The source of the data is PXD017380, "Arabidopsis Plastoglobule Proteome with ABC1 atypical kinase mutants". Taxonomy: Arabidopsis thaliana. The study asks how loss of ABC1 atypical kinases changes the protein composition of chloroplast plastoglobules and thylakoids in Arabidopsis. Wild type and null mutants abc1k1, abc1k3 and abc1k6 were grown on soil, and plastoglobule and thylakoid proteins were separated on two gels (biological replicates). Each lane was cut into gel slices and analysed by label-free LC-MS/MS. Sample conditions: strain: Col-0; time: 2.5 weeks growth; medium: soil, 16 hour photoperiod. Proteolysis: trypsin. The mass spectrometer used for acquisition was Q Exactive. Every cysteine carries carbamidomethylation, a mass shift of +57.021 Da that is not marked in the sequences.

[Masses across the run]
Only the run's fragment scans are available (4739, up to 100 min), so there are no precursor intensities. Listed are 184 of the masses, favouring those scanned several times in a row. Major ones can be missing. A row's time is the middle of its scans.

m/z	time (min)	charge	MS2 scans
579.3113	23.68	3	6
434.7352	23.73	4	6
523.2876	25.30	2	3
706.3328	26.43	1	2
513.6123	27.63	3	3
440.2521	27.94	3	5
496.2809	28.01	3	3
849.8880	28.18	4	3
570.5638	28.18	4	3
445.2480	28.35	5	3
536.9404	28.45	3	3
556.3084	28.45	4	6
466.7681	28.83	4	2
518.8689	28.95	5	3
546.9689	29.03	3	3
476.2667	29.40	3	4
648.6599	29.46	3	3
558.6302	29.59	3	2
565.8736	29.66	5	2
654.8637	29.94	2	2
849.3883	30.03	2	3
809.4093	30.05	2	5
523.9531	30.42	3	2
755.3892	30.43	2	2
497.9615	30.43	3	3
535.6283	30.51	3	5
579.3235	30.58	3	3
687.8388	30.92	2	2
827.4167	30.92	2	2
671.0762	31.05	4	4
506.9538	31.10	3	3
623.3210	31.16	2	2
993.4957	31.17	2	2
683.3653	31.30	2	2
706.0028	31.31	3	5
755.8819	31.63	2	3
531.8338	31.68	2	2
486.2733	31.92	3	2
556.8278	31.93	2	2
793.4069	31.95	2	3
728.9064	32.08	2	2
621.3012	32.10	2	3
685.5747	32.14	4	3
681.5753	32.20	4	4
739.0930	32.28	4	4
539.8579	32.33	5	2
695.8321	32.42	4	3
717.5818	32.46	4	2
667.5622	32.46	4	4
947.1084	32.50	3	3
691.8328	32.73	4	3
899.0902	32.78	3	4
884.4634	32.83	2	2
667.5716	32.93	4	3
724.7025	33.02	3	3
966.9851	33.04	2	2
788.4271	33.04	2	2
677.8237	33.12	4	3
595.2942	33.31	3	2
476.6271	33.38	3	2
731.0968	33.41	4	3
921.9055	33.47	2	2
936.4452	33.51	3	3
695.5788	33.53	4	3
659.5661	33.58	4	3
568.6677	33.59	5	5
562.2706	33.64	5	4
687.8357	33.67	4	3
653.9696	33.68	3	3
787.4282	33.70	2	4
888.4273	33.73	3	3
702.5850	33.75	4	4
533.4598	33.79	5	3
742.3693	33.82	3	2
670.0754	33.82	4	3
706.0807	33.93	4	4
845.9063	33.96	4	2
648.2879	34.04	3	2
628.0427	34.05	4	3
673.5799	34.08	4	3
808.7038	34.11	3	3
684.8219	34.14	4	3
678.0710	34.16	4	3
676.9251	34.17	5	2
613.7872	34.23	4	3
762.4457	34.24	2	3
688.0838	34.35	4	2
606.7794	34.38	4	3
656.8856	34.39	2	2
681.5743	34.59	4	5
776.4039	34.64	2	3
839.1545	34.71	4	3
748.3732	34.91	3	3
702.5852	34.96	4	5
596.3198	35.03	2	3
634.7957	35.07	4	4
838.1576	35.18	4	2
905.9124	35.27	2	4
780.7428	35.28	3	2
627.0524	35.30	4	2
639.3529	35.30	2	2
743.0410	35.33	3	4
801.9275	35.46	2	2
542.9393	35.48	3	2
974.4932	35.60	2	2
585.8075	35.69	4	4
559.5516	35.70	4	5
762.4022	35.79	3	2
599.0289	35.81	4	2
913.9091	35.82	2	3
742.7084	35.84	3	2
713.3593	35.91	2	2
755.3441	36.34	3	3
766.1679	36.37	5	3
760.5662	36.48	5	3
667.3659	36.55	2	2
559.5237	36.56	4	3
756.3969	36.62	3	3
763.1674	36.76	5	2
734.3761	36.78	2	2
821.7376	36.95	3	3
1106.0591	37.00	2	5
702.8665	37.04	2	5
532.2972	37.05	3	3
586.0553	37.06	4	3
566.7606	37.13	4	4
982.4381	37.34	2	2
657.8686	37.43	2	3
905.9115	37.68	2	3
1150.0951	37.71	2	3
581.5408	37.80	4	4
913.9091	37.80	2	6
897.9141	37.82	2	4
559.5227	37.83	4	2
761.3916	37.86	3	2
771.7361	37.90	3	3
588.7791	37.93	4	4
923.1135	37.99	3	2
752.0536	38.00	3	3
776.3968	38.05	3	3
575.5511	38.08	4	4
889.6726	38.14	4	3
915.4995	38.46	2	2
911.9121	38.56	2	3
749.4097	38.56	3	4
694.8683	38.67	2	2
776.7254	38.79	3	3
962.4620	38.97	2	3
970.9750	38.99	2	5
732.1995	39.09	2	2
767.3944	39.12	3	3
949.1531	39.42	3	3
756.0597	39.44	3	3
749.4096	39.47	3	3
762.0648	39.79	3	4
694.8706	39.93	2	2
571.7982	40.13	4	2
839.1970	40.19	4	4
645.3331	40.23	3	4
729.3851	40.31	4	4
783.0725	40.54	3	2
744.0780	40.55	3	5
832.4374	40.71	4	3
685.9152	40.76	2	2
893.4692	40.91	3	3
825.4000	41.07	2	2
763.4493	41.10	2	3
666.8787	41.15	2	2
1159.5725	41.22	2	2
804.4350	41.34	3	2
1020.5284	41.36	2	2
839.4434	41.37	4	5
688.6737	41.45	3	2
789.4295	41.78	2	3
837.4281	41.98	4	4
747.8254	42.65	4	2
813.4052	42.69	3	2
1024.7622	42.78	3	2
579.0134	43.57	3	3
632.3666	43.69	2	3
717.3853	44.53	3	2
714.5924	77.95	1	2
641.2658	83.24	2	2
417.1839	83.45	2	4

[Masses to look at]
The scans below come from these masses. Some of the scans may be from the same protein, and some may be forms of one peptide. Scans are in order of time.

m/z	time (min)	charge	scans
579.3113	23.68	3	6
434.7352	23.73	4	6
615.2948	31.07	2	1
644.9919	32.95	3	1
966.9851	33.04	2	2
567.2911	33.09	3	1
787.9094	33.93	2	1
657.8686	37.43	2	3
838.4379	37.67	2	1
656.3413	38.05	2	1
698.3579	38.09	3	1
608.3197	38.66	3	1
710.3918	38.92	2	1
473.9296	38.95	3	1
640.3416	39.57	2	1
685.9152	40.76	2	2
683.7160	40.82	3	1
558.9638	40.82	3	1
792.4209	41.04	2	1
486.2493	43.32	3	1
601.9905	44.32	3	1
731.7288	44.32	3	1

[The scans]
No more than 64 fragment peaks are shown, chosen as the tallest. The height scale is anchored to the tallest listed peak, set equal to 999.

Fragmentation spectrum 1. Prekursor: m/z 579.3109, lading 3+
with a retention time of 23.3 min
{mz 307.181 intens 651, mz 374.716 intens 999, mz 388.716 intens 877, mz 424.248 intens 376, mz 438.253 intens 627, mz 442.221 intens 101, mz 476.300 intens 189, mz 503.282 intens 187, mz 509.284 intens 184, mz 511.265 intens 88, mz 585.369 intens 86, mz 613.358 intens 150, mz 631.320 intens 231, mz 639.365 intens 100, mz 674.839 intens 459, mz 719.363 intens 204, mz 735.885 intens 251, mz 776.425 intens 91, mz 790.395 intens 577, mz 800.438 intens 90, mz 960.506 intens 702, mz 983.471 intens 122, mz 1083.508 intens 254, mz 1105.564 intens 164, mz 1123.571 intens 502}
Fragment ions: 503.282 = y4+, 719.363 = y6+ +SE, 790.395 = y7+ +A, 960.506 = y9+ +VA, 1123.571 = y10+ +Y, 735.885 = y13++ +PIH, 476.300 = b4+, 613.358 = b5+ +H, 307.181 = b5++, 776.425 = b6+ +Y, 388.716 = b6++, 438.253 = b7++ +V, 509.284 = b9++ +AA, 674.839 = b12++ +SED, 1105.564 = y10-H2O+, 511.265 = int. PIHY
Top candidate: HKPIHYVAASEDLQK
How sure: 99%
Protein: COP9 signalosome complex subunit 3 (AT9943_LOCUS19111, A0A7G2FEI6)

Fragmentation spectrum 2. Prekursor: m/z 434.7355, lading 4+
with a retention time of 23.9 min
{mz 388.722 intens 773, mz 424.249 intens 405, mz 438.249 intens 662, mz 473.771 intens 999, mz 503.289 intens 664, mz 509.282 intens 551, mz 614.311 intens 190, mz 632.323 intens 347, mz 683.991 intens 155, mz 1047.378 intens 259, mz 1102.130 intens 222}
Same neutral mass as scan 1, in a different charge state. The peaks in common include that scan's b7++, b9++ and y4+.
Fragment ions: 503.289 = y4+, 632.323 = y5+ +E, 438.249 = b7++, 473.771 = b8++ +A, 509.282 = b9++ +A, 614.311 = y5-H2O+
Top candidate: HKPIHYVAASEDLQK
How sure: 90%
Protein: COP9 signalosome complex subunit 3 (AT9943_LOCUS19111, A0A7G2FEI6)

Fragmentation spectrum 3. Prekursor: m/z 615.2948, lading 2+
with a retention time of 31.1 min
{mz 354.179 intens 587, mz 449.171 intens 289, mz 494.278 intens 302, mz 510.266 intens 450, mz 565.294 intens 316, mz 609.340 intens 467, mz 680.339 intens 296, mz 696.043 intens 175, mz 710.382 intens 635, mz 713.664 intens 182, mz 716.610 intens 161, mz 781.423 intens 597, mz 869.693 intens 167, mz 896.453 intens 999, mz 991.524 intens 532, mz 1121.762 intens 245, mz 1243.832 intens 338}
Fragment ions: 354.179 = y3+ +HPT, 510.266 = y5+ +GV, 609.340 = y6+ +V, 710.382 = y7+ +T, 781.423 = y8+ +A, 896.453 = y9+ +D, 449.171 = b4+
Top candidate: ADFDATVGVHPT
How sure: 99%
Protein: Glutathione reductase, chloroplastic (EMB2360, P42770)

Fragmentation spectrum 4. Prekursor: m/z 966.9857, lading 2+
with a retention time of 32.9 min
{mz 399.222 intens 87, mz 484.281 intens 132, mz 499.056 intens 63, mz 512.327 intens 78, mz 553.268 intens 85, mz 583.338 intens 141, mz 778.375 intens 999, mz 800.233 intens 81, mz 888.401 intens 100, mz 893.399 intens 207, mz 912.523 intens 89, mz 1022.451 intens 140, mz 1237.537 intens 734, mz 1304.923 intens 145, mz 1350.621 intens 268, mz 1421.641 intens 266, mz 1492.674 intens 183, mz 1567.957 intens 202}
Fragment ions: 553.268 = y4+, 778.375 = y6+ +PQ, 893.399 = y7+ +D, 1022.451 = y8+ +E, 1237.537 = y10+ +NT, 1350.621 = y11+ +L, 1421.641 = y12+ +A, 1492.674 = y13+ +A, 583.338 = b6+
Top candidate: VIVEAALNTEDPQYQDK
How sure: 99%
Protein: COP9 signalosome complex subunit 3 (AT9943_LOCUS19111, A0A7G2FEI6)

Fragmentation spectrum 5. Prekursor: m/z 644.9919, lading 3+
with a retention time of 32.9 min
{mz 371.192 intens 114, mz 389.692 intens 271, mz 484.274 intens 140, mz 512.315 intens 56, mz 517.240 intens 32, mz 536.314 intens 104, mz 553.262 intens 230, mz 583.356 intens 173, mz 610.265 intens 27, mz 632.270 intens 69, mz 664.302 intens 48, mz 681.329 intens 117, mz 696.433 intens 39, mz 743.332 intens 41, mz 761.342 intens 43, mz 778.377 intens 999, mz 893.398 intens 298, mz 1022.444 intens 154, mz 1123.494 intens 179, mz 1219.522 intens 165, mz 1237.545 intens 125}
The same neutral mass as scan 4, in a different charge state and at about the same time. Shared peaks include scan 4's y4+, y6+, y7+, y8+ and y10+.
Fragment ions: 553.262 = y4+, 681.329 = y5+ +Q, 778.377 = y6+ +P, 389.692 = y6++, 893.398 = y7+ +D, 1022.444 = y8+ +E, 1123.494 = y9+ +T, 1237.545 = y10+ +N, 512.315 = b5+, 583.356 = b6+ +A, 696.433 = b7+ +L, 664.302 = y5-NH3+, 761.342 = y6-NH3+, 1219.522 = y10-H2O+, 610.265 = y10-H2O++, 371.192 = int. VEAA, 517.240 = int. PQYQ, 632.270 = int. PQYQD
Top candidate: VIVEAALNTEDPQYQDK
How sure: 99%
Protein: COP9 signalosome complex subunit 3 (AT9943_LOCUS19111, A0A7G2FEI6)

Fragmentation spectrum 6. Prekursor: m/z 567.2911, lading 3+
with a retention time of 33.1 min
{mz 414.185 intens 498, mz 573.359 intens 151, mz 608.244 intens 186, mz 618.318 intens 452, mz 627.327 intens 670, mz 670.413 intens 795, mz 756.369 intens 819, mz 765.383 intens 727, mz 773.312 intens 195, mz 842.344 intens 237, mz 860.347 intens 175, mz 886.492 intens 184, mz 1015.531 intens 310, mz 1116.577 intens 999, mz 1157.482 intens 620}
Fragment ions: 573.359 = y5+, 670.413 = y6+ +P, 886.492 = y8+ +ES, 1015.531 = y9+ +E, 1116.577 = y10+ +T, 627.327 = y11++ +H, 765.383 = y13++ +EF, 618.318 = y11-H2O++, 756.369 = y13-H2O++
Top candidate: GIEFHTEESPEAIIK
How sure: 99%
Protein: Glutathione reductase, chloroplastic (EMB2360, P42770)

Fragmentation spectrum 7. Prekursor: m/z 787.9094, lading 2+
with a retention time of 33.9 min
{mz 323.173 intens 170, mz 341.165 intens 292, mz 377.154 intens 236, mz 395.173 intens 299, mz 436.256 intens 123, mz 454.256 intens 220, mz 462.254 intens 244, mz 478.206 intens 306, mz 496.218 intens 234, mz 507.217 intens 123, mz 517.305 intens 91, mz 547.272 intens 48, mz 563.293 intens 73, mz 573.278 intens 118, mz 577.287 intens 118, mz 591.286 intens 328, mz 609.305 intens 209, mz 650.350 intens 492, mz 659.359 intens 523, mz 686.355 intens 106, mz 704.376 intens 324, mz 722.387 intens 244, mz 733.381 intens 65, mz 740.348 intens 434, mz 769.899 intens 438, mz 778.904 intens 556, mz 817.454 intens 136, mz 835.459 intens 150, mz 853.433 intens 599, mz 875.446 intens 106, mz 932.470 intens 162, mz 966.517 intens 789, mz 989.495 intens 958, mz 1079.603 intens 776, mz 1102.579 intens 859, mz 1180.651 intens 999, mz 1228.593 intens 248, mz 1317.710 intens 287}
Fragment ions: 462.254 = y4+, 577.287 = y5+ +D, 740.348 = y6+ +Y, 853.433 = y7+ +I, 966.517 = y8+ +I, 1079.603 = y9+ +L, 1180.651 = y10+ +T, 1317.710 = y11+ +H, 659.359 = y11++, 395.173 = b3+ +EQH, 496.218 = b4+ +T, 609.305 = b5+ +L, 722.387 = b6+ +I, 1228.593 = b10+, 650.350 = y11-H2O++, 377.154 = b3-H2O+, 478.206 = b4-H2O+, 591.286 = b5-H2O+, 704.376 = b6-H2O+, 817.454 = b7-H2O+, 778.904 = parent-H2O++
Top candidate: EQHTLIIYDDLSK
How sure: 99%
Protein: ATP synthase subunit alpha, chloroplastic (atpA, P56757)
Further peaks fit a co-eluting peptide: GVTTIIGGGDSVAAVEK, charge 2, m/z 787.43; its peaks: 875.446 = y9+, 932.470 = y10+, 989.495 = y11+, 1102.579 = y12+

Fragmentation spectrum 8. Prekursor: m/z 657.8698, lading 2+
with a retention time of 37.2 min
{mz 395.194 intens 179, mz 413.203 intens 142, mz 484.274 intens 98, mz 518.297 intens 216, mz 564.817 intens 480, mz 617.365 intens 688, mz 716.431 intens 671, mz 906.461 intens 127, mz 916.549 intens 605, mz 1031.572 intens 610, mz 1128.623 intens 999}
Fragment ions: 518.297 = y4+, 617.365 = y5+ +V, 716.431 = y6+ +V, 916.549 = y8+ +SL, 1031.572 = y9+ +D, 1128.623 = y10+ +P, 564.817 = y10++, 413.203 = int. PDSL
Top candidate: SVPDSLVVTLER
How sure: 99%
Protein: COP9 signalosome complex subunit 3 (AT9943_LOCUS19111, A0A7G2FEI6)

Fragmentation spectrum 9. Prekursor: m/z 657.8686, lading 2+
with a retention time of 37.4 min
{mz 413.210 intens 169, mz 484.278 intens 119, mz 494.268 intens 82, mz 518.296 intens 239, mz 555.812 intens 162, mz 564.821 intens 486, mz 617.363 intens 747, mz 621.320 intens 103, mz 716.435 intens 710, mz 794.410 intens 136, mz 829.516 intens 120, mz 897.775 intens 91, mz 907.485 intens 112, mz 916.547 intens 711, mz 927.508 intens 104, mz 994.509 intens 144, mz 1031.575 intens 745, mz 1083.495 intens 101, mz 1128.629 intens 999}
Same precursor as scan 8 and at about the same time. Shared peaks include that scan's y4+, y5+, y6+, y8+, y9+, y10+ and y10++.
Fragment ions: 518.296 = y4+, 617.363 = y5+ +V, 716.435 = y6+ +V, 829.516 = y7+ +L, 916.547 = y8+ +S, 1031.575 = y9+ +D, 1128.629 = y10+ +P, 564.821 = y10++, 555.812 = y10-H2O++
Top candidate: SVPDSLVVTLER
How sure: 99%
Protein: COP9 signalosome complex subunit 3 (AT9943_LOCUS19111, A0A7G2FEI6)

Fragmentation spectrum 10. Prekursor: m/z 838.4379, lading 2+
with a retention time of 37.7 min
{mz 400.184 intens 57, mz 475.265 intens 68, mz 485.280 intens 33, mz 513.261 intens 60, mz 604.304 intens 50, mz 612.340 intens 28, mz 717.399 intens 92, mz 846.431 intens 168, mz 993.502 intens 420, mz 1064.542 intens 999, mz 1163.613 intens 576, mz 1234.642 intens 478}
Fragment ions: 475.265 = y4+, 604.304 = y5+ +E, 717.399 = y6+ +L, 846.431 = y7+ +E, 993.502 = y8+ +F, 1064.542 = y9+ +A, 1163.613 = y10+ +V, 1234.642 = y11+ +A, 513.261 = b5+, 612.340 = b6+ +V, 400.184 = int. AEQA
Top candidate: LAEQAVAFELEATQR
How sure: 99%
Protein: K(+) efflux antiporter 1, chloroplastic (KEA1, Q9ZTZ7) (or a close relative)

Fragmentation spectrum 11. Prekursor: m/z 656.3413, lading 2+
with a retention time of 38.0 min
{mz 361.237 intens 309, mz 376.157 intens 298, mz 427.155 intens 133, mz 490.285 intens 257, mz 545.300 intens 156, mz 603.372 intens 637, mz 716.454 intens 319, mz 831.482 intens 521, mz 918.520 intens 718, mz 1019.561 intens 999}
Fragment ions: 361.237 = y3+ +TLK, 490.285 = y4+ +E, 603.372 = y5+ +L, 716.454 = y6+ +I, 831.482 = y7+ +D, 918.520 = y8+ +S, 1019.561 = y9+ +T, 376.157 = b3-H2O+
Top candidate: EYTSDILETLK
How sure: 99%
Protein: 4-hydroxy-3-methylbut-2-enyl diphosphate reductase, chloroplastic (ISPH, Q94B35)

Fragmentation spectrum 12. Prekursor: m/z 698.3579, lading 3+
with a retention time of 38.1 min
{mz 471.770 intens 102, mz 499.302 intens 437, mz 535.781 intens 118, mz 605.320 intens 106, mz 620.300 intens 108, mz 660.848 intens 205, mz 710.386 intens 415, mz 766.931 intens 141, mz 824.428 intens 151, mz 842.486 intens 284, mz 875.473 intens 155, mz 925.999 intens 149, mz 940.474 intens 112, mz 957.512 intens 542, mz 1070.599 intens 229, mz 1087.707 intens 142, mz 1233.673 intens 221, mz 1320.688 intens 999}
Fragment ions: 499.302 = y4+, 842.486 = y7+ +SQK, 957.512 = y8+ +D, 1070.599 = y9+ +I, 1233.673 = y10+ +Y, 1320.688 = y11+ +S, 660.848 = y11++, 710.386 = y12++ +V, 766.931 = y13++ +L, 824.428 = y14++ +D, 940.474 = y8-NH3+
Top candidate: DQTTDLVSYIDSQKPQVR
How sure: 99%
Protein: UDP-glycosyltransferase 71B1 (UGT71B1, Q9LSY9)

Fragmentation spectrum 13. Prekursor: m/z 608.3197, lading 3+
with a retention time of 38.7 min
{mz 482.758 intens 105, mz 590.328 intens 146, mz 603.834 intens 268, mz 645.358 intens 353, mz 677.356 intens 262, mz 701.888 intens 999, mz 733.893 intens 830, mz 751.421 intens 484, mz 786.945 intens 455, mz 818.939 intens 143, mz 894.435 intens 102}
Fragment ions: 482.758 = y7++, 603.834 = y9++ +IE, 677.356 = y10++ +M[Oxidation], 733.893 = y11++ +L, 818.939 = y13++ +AV, 786.945 = y13-CH4SO++
Top candidate: DAAVLM[Oxidation]IEYIDEIRR
How sure: 90%
Protein: Diaminopimelate decarboxylase 1, chloroplastic (LYSA1, Q949X7) (or a close relative)

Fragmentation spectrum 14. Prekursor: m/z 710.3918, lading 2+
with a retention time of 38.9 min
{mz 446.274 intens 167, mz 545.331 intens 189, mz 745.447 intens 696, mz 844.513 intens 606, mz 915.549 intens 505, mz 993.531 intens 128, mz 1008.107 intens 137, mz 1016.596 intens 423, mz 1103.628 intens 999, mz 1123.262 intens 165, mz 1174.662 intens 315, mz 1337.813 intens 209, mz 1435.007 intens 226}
Fragment ions: 545.331 = y5+, 745.447 = y7+ +SI, 844.513 = y8+ +V, 915.549 = y9+ +A, 1016.596 = y10+ +T, 1103.628 = y11+ +S, 1174.662 = y12+ +A
Top candidate: SSAASTAVSIVDAIK
How sure: 99%
Protein: Malate dehydrogenase [NADP], chloroplastic (At5g58330, Q8H1E2)

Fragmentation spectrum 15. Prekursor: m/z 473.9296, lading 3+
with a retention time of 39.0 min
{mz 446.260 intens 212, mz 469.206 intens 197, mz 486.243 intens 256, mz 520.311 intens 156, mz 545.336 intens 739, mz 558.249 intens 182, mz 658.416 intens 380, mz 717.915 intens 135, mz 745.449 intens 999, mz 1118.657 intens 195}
Fragment ions: 446.260 = y4+, 545.336 = y5+ +V, 658.416 = y6+ +I, 745.449 = y7+ +S, 558.249 = b7-H2O+
Top candidate: SSAASTAVSIVDAIK
How sure: 90%
Protein: Malate dehydrogenase [NADP], chloroplastic (At5g58330, Q8H1E2)

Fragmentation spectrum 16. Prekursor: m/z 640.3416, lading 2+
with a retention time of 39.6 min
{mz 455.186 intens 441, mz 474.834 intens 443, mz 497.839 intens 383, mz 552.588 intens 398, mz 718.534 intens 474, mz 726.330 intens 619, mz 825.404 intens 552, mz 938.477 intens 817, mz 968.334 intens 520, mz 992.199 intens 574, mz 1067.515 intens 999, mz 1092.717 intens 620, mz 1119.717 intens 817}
Fragment ions: 726.330 = y6+, 825.404 = y7+ +V, 938.477 = y8+ +L, 1067.515 = y9+ +E
Top candidate: LVELVTDGFMR
How sure: 90%
Protein: glutamate-1-semialdehyde 2,1-aminomutase (AT9943_LOCUS13094, A0A7G2ESI9)

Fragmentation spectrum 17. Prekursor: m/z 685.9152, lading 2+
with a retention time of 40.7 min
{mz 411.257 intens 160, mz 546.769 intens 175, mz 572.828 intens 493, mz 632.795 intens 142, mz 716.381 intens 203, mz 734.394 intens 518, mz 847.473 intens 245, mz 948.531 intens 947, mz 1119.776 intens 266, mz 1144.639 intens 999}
Fragment ions: 734.394 = y6+, 847.473 = y7+ +L, 948.531 = y8+ +T, 1144.639 = y10+ +PV, 572.828 = y10++, 411.257 = int. IPVT
Top candidate: LIPVTLGQVFQR
How sure: 90%
Protein: Plastid-lipid-associated protein 6, chloroplastic (PAP6, Q9LW57)

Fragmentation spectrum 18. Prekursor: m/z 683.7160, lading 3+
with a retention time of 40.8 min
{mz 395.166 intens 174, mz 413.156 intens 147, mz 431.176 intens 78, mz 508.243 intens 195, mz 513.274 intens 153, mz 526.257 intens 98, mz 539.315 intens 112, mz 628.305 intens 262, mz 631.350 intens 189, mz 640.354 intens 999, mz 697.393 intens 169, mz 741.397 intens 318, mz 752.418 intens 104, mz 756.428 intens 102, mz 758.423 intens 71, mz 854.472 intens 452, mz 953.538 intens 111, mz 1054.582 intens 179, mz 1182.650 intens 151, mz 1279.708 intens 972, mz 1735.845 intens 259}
Fragment ions: 513.274 = y5+, 628.305 = y6+ +D, 741.397 = y7+ +L, 854.472 = y8+ +L, 953.538 = y9+ +V, 1054.582 = y10+ +T, 1182.650 = y12+ +GA, 1279.708 = y13+ +P, 640.354 = y13++, 431.176 = b4+, 631.350 = y13-H2O++, 526.257 = b5-H2O+, 752.418 = b7-H2O+, 539.315 = int. PGATVL
Top candidate: EAETLLLPGATVLLDGAHTK
How sure: 90%
Protein: Dihydrofolate synthetase (DHFS, F4JYE9)

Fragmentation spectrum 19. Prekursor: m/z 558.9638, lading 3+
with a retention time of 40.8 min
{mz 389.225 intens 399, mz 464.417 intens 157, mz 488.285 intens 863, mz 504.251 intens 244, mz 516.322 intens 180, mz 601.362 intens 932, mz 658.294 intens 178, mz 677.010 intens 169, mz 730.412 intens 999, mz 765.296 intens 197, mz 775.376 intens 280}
Fragment ions: 488.285 = y4+, 730.412 = y6+ +EL, 504.251 = b5+, 775.376 = b8+ +VDG
Top candidate: AM[Oxidation]LTAVDGAVELVVDR
How sure: 90%
Protein: COP9 signalosome complex subunit 3 (AT9943_LOCUS19111, A0A7G2FEI6)

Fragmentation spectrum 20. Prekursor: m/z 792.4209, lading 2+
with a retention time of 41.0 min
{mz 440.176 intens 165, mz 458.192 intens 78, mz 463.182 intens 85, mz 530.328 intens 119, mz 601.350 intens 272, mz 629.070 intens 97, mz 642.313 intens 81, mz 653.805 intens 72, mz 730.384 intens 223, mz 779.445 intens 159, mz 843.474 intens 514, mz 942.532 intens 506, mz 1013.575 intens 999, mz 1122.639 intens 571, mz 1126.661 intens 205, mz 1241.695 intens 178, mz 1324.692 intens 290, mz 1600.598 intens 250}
Fragment ions: 601.350 = y7+, 730.384 = y8+ +E, 843.474 = y9+ +I, 942.532 = y10+ +V, 1013.575 = y11+ +A, 1126.661 = y12+ +I, 1241.695 = y13+ +D, 458.192 = b4+, 642.313 = b6+ +IA, 440.176 = b4-H2O+
Top candidate: ENVDIAVIEAGLGGAR
How sure: 90%
Protein: Dihydrofolate synthetase (DHFS, F4JYE9)

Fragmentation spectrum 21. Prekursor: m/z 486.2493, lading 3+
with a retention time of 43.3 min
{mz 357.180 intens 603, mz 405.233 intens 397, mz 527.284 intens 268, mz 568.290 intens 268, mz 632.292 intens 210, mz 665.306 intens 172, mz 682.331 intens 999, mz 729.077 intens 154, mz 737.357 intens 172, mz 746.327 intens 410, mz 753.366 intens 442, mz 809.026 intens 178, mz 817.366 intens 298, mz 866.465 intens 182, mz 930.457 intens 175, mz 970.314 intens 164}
Fragment ions: 632.292 = y4+, 746.327 = y5+ +N, 817.366 = y6+ +A, 930.457 = y7+ +L, 527.284 = b5+, 568.290 = y4-CH4SO+, 682.331 = y5-CH4SO+, 753.366 = y6-CH4SO+, 357.180 = int. LDQ
Top candidate: AVLDQLANYFM[Oxidation]R
How sure: 90%
Protein: COP9 signalosome complex subunit 3 (AT9943_LOCUS19111, A0A7G2FEI6)

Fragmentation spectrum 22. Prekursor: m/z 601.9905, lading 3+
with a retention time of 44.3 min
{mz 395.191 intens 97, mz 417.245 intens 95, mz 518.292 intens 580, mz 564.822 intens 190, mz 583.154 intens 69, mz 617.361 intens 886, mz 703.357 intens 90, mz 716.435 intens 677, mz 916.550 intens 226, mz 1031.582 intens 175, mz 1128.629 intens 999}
Compared with scan 8, this peptide measures about 489.22 Da heavier. The peaks in common include that scan's y4+, y5+, y6+, y8+, y9+, y10+ and y10++.
Fragment ions: 417.245 = y3+ +LER, 518.292 = y4+ +T, 617.361 = y5+ +V, 716.435 = y6+ +V, 916.550 = y8+ +SL, 1031.582 = y9+ +D, 1128.629 = y10+ +P, 564.822 = y10++
Top candidate: GDVAFSVPDSLVVTLER
How sure: 90%
Protein: COP9 signalosome complex subunit 3 (AT9943_LOCUS19111, A0A7G2FEI6)

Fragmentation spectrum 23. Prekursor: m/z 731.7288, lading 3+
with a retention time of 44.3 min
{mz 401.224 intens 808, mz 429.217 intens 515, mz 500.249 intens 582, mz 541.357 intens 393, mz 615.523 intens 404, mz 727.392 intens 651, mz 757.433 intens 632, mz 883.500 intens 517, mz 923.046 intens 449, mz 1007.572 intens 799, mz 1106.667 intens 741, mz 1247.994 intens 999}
Fragment ions: 757.433 = y7+, 1007.572 = y9+ +HL, 429.217 = b4+, 500.249 = b5+ +A
Top candidate: [Gln->pyro-Glu]-QAFVAIQSCVVHLQNVGLAR
How sure: 60%
Protein: COP9 signalosome complex subunit 3 (AT9943_LOCUS19111, A0A7G2FEI6), if the peptide is right

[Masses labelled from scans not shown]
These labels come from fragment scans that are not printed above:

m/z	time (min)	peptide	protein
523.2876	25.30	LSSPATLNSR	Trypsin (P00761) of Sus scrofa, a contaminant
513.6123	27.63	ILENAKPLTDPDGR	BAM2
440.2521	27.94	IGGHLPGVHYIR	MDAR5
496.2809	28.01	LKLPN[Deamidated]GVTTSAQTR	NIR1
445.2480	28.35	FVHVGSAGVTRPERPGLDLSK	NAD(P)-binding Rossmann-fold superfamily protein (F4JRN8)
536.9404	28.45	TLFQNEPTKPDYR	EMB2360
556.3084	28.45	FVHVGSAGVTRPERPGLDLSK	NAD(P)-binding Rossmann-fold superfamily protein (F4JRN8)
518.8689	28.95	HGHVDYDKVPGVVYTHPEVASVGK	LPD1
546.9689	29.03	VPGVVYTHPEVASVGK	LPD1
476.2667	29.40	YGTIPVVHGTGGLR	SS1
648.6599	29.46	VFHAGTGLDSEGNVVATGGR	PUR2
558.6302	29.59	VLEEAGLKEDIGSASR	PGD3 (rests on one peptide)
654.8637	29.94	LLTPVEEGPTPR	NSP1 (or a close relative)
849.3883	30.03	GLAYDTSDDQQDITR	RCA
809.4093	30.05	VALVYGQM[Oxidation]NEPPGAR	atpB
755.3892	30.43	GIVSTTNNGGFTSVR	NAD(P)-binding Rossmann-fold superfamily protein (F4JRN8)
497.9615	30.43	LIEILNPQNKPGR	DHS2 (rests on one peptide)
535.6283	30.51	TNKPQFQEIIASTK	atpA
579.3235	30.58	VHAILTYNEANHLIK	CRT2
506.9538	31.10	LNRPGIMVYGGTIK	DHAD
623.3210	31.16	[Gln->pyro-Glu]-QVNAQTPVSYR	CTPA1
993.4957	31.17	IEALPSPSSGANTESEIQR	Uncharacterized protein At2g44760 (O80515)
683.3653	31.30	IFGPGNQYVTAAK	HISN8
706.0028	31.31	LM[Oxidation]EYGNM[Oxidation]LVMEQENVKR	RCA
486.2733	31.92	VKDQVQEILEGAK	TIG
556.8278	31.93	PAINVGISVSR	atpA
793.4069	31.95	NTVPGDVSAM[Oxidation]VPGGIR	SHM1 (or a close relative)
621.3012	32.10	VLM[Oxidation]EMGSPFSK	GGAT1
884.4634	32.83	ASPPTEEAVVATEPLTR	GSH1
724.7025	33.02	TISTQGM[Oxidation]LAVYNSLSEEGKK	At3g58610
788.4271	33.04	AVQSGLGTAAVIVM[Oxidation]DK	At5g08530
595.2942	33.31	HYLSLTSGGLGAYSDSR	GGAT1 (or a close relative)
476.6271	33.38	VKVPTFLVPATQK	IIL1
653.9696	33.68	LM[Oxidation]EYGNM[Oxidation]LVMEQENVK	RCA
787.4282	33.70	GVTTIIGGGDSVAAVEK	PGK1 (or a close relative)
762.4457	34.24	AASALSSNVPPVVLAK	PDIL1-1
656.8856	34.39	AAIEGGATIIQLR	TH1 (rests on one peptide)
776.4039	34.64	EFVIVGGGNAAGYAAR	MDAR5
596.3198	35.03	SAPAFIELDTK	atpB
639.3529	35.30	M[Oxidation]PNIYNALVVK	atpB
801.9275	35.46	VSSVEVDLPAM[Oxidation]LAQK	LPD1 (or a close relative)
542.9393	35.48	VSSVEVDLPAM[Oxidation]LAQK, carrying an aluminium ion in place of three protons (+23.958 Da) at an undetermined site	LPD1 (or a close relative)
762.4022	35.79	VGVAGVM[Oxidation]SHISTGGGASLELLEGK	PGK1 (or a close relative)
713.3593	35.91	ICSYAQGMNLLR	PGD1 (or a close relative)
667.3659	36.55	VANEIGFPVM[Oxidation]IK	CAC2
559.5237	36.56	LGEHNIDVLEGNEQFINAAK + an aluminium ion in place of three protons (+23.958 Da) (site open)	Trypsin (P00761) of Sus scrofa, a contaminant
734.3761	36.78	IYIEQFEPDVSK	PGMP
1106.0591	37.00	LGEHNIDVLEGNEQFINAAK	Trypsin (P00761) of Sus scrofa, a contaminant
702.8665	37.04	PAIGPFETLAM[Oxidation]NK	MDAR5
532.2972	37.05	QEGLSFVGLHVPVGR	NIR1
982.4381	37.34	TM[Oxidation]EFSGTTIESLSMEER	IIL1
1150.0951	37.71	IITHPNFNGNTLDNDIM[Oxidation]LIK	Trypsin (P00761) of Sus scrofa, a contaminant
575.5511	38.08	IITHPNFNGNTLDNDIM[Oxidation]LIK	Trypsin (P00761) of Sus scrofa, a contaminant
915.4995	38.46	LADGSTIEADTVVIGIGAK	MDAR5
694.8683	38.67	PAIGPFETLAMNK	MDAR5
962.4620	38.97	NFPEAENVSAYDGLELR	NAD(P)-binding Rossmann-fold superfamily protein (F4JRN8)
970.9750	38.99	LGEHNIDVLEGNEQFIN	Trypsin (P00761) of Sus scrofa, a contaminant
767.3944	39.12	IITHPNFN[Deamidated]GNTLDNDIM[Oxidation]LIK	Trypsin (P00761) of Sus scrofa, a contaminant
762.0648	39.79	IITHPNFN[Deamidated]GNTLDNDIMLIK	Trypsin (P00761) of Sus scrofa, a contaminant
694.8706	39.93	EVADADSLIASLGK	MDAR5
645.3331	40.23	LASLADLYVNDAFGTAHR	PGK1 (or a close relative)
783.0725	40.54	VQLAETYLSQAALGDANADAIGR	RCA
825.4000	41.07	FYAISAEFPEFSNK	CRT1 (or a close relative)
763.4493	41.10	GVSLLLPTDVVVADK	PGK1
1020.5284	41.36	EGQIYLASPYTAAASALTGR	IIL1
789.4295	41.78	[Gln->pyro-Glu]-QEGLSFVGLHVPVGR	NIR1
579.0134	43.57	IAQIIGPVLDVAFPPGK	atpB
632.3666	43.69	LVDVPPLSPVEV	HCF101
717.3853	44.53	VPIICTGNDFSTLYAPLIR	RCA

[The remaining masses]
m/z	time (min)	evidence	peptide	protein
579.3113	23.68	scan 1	HKPIHYVAASEDLQK	COP9 signalosome complex subunit 3 (A0A7G2FEI6)
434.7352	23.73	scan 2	HKPIHYVAASEDLQK	COP9 signalosome complex subunit 3 (A0A7G2FEI6)
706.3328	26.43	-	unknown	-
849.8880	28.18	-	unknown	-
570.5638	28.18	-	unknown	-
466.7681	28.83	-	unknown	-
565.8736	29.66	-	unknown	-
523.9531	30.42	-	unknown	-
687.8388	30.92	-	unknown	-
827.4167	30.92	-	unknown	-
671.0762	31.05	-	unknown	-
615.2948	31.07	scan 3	ADFDATVGVHPT	EMB2360
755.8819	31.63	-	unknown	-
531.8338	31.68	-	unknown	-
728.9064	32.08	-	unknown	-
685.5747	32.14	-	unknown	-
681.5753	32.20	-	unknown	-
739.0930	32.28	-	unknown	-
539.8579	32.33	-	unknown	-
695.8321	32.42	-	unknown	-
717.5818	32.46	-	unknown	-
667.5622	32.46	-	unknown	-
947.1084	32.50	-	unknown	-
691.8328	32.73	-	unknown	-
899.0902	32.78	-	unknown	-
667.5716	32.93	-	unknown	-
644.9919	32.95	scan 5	VIVEAALNTEDPQYQDK	COP9 signalosome complex subunit 3 (A0A7G2FEI6)
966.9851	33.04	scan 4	VIVEAALNTEDPQYQDK	COP9 signalosome complex subunit 3 (A0A7G2FEI6)
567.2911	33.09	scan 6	GIEFHTEESPEAIIK	EMB2360
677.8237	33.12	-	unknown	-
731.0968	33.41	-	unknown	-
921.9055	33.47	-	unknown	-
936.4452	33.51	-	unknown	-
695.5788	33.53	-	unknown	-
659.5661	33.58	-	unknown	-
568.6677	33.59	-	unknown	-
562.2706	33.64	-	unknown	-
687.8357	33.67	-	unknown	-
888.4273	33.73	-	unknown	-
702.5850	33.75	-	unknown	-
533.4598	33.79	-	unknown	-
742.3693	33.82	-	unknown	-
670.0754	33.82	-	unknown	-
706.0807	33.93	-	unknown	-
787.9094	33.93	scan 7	EQHTLIIYDDLSK	atpA
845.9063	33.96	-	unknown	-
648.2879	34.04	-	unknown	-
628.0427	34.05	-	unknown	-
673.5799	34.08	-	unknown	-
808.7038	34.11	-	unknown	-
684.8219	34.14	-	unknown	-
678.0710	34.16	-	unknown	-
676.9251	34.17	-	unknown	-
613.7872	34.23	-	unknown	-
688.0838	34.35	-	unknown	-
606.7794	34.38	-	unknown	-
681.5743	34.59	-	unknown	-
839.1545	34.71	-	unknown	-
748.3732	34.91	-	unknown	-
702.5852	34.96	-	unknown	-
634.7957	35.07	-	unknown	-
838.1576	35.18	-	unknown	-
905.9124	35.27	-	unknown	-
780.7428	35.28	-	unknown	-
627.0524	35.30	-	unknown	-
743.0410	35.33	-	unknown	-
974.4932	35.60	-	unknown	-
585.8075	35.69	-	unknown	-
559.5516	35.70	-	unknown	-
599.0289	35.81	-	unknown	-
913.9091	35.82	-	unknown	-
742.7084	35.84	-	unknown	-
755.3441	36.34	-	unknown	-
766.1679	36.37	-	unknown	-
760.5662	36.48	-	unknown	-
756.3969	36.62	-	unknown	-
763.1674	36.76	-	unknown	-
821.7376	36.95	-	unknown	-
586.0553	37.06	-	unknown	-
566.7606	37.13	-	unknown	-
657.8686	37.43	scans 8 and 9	SVPDSLVVTLER	COP9 signalosome complex subunit 3 (A0A7G2FEI6)
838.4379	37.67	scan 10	LAEQAVAFELEATQR	KEA1 (or a close relative)
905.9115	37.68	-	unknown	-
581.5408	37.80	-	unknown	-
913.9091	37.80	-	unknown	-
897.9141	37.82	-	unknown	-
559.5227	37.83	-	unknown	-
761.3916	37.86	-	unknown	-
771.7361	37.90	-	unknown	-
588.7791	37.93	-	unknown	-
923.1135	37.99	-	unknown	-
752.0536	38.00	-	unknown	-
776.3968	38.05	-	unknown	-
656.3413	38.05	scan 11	EYTSDILETLK	ISPH
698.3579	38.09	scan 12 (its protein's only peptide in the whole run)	DQTTDLVSYIDSQKPQVR	UGT71B1 (rests on one peptide)
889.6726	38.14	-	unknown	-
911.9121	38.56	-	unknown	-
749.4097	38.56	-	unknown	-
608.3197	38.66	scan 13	DAAVLM[Oxidation]IEYIDEIRR	LYSA1 (or a close relative)
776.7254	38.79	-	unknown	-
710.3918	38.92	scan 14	SSAASTAVSIVDAIK	At5g58330
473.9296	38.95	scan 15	SSAASTAVSIVDAIK	At5g58330
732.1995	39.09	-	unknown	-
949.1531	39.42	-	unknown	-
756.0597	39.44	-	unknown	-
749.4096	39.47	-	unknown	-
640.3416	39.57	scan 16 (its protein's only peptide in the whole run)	LVELVTDGFMR	glutamate-1-semialdehyde 2,1-aminomutase (A0A7G2ESI9) (rests on one peptide)
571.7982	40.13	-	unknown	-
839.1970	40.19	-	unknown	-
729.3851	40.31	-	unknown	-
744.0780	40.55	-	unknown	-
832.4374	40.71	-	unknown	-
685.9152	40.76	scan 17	LIPVTLGQVFQR	PAP6
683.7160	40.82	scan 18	EAETLLLPGATVLLDGAHTK	DHFS
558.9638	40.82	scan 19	AM[Oxidation]LTAVDGAVELVVDR	COP9 signalosome complex subunit 3 (A0A7G2FEI6)
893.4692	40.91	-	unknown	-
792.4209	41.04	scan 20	ENVDIAVIEAGLGGAR	DHFS
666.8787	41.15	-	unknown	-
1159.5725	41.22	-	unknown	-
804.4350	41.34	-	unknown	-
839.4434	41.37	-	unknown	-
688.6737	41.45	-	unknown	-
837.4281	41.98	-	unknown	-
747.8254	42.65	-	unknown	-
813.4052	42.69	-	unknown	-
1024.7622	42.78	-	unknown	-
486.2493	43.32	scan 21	AVLDQLANYFM[Oxidation]R	COP9 signalosome complex subunit 3 (A0A7G2FEI6)
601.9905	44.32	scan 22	GDVAFSVPDSLVVTLER	COP9 signalosome complex subunit 3 (A0A7G2FEI6)
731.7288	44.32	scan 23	[Gln->pyro-Glu]-QAFVAIQSCVVHLQNVGLAR (uncertain)	COP9 signalosome complex subunit 3 (A0A7G2FEI6), if the peptide is right
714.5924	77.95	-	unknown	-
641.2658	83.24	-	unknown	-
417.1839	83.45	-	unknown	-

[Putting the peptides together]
- Scans 1, 2, 4, 5, 8, 9, 19, 21 and 22: 6 peptides of COP9 signalosome complex subunit 3 (AT9943_LOCUS19111, A0A7G2FEI6). These scans cover residues 516-547, 709-724, 760-776 and 840-851 of its 921 residues. Scan 23 may belong here too.
- Scans 3 and 6: 2 peptides of Glutathione reductase, chloroplastic (EMB2360, P42770). These scans cover residues 315-329 and 520-531 of its 565 residues.
- Scans 18 and 20: 2 peptides of Dihydrofolate synthetase (DHFS, F4JYE9). These scans cover residues 189-204 and 379-398 of its 530 residues.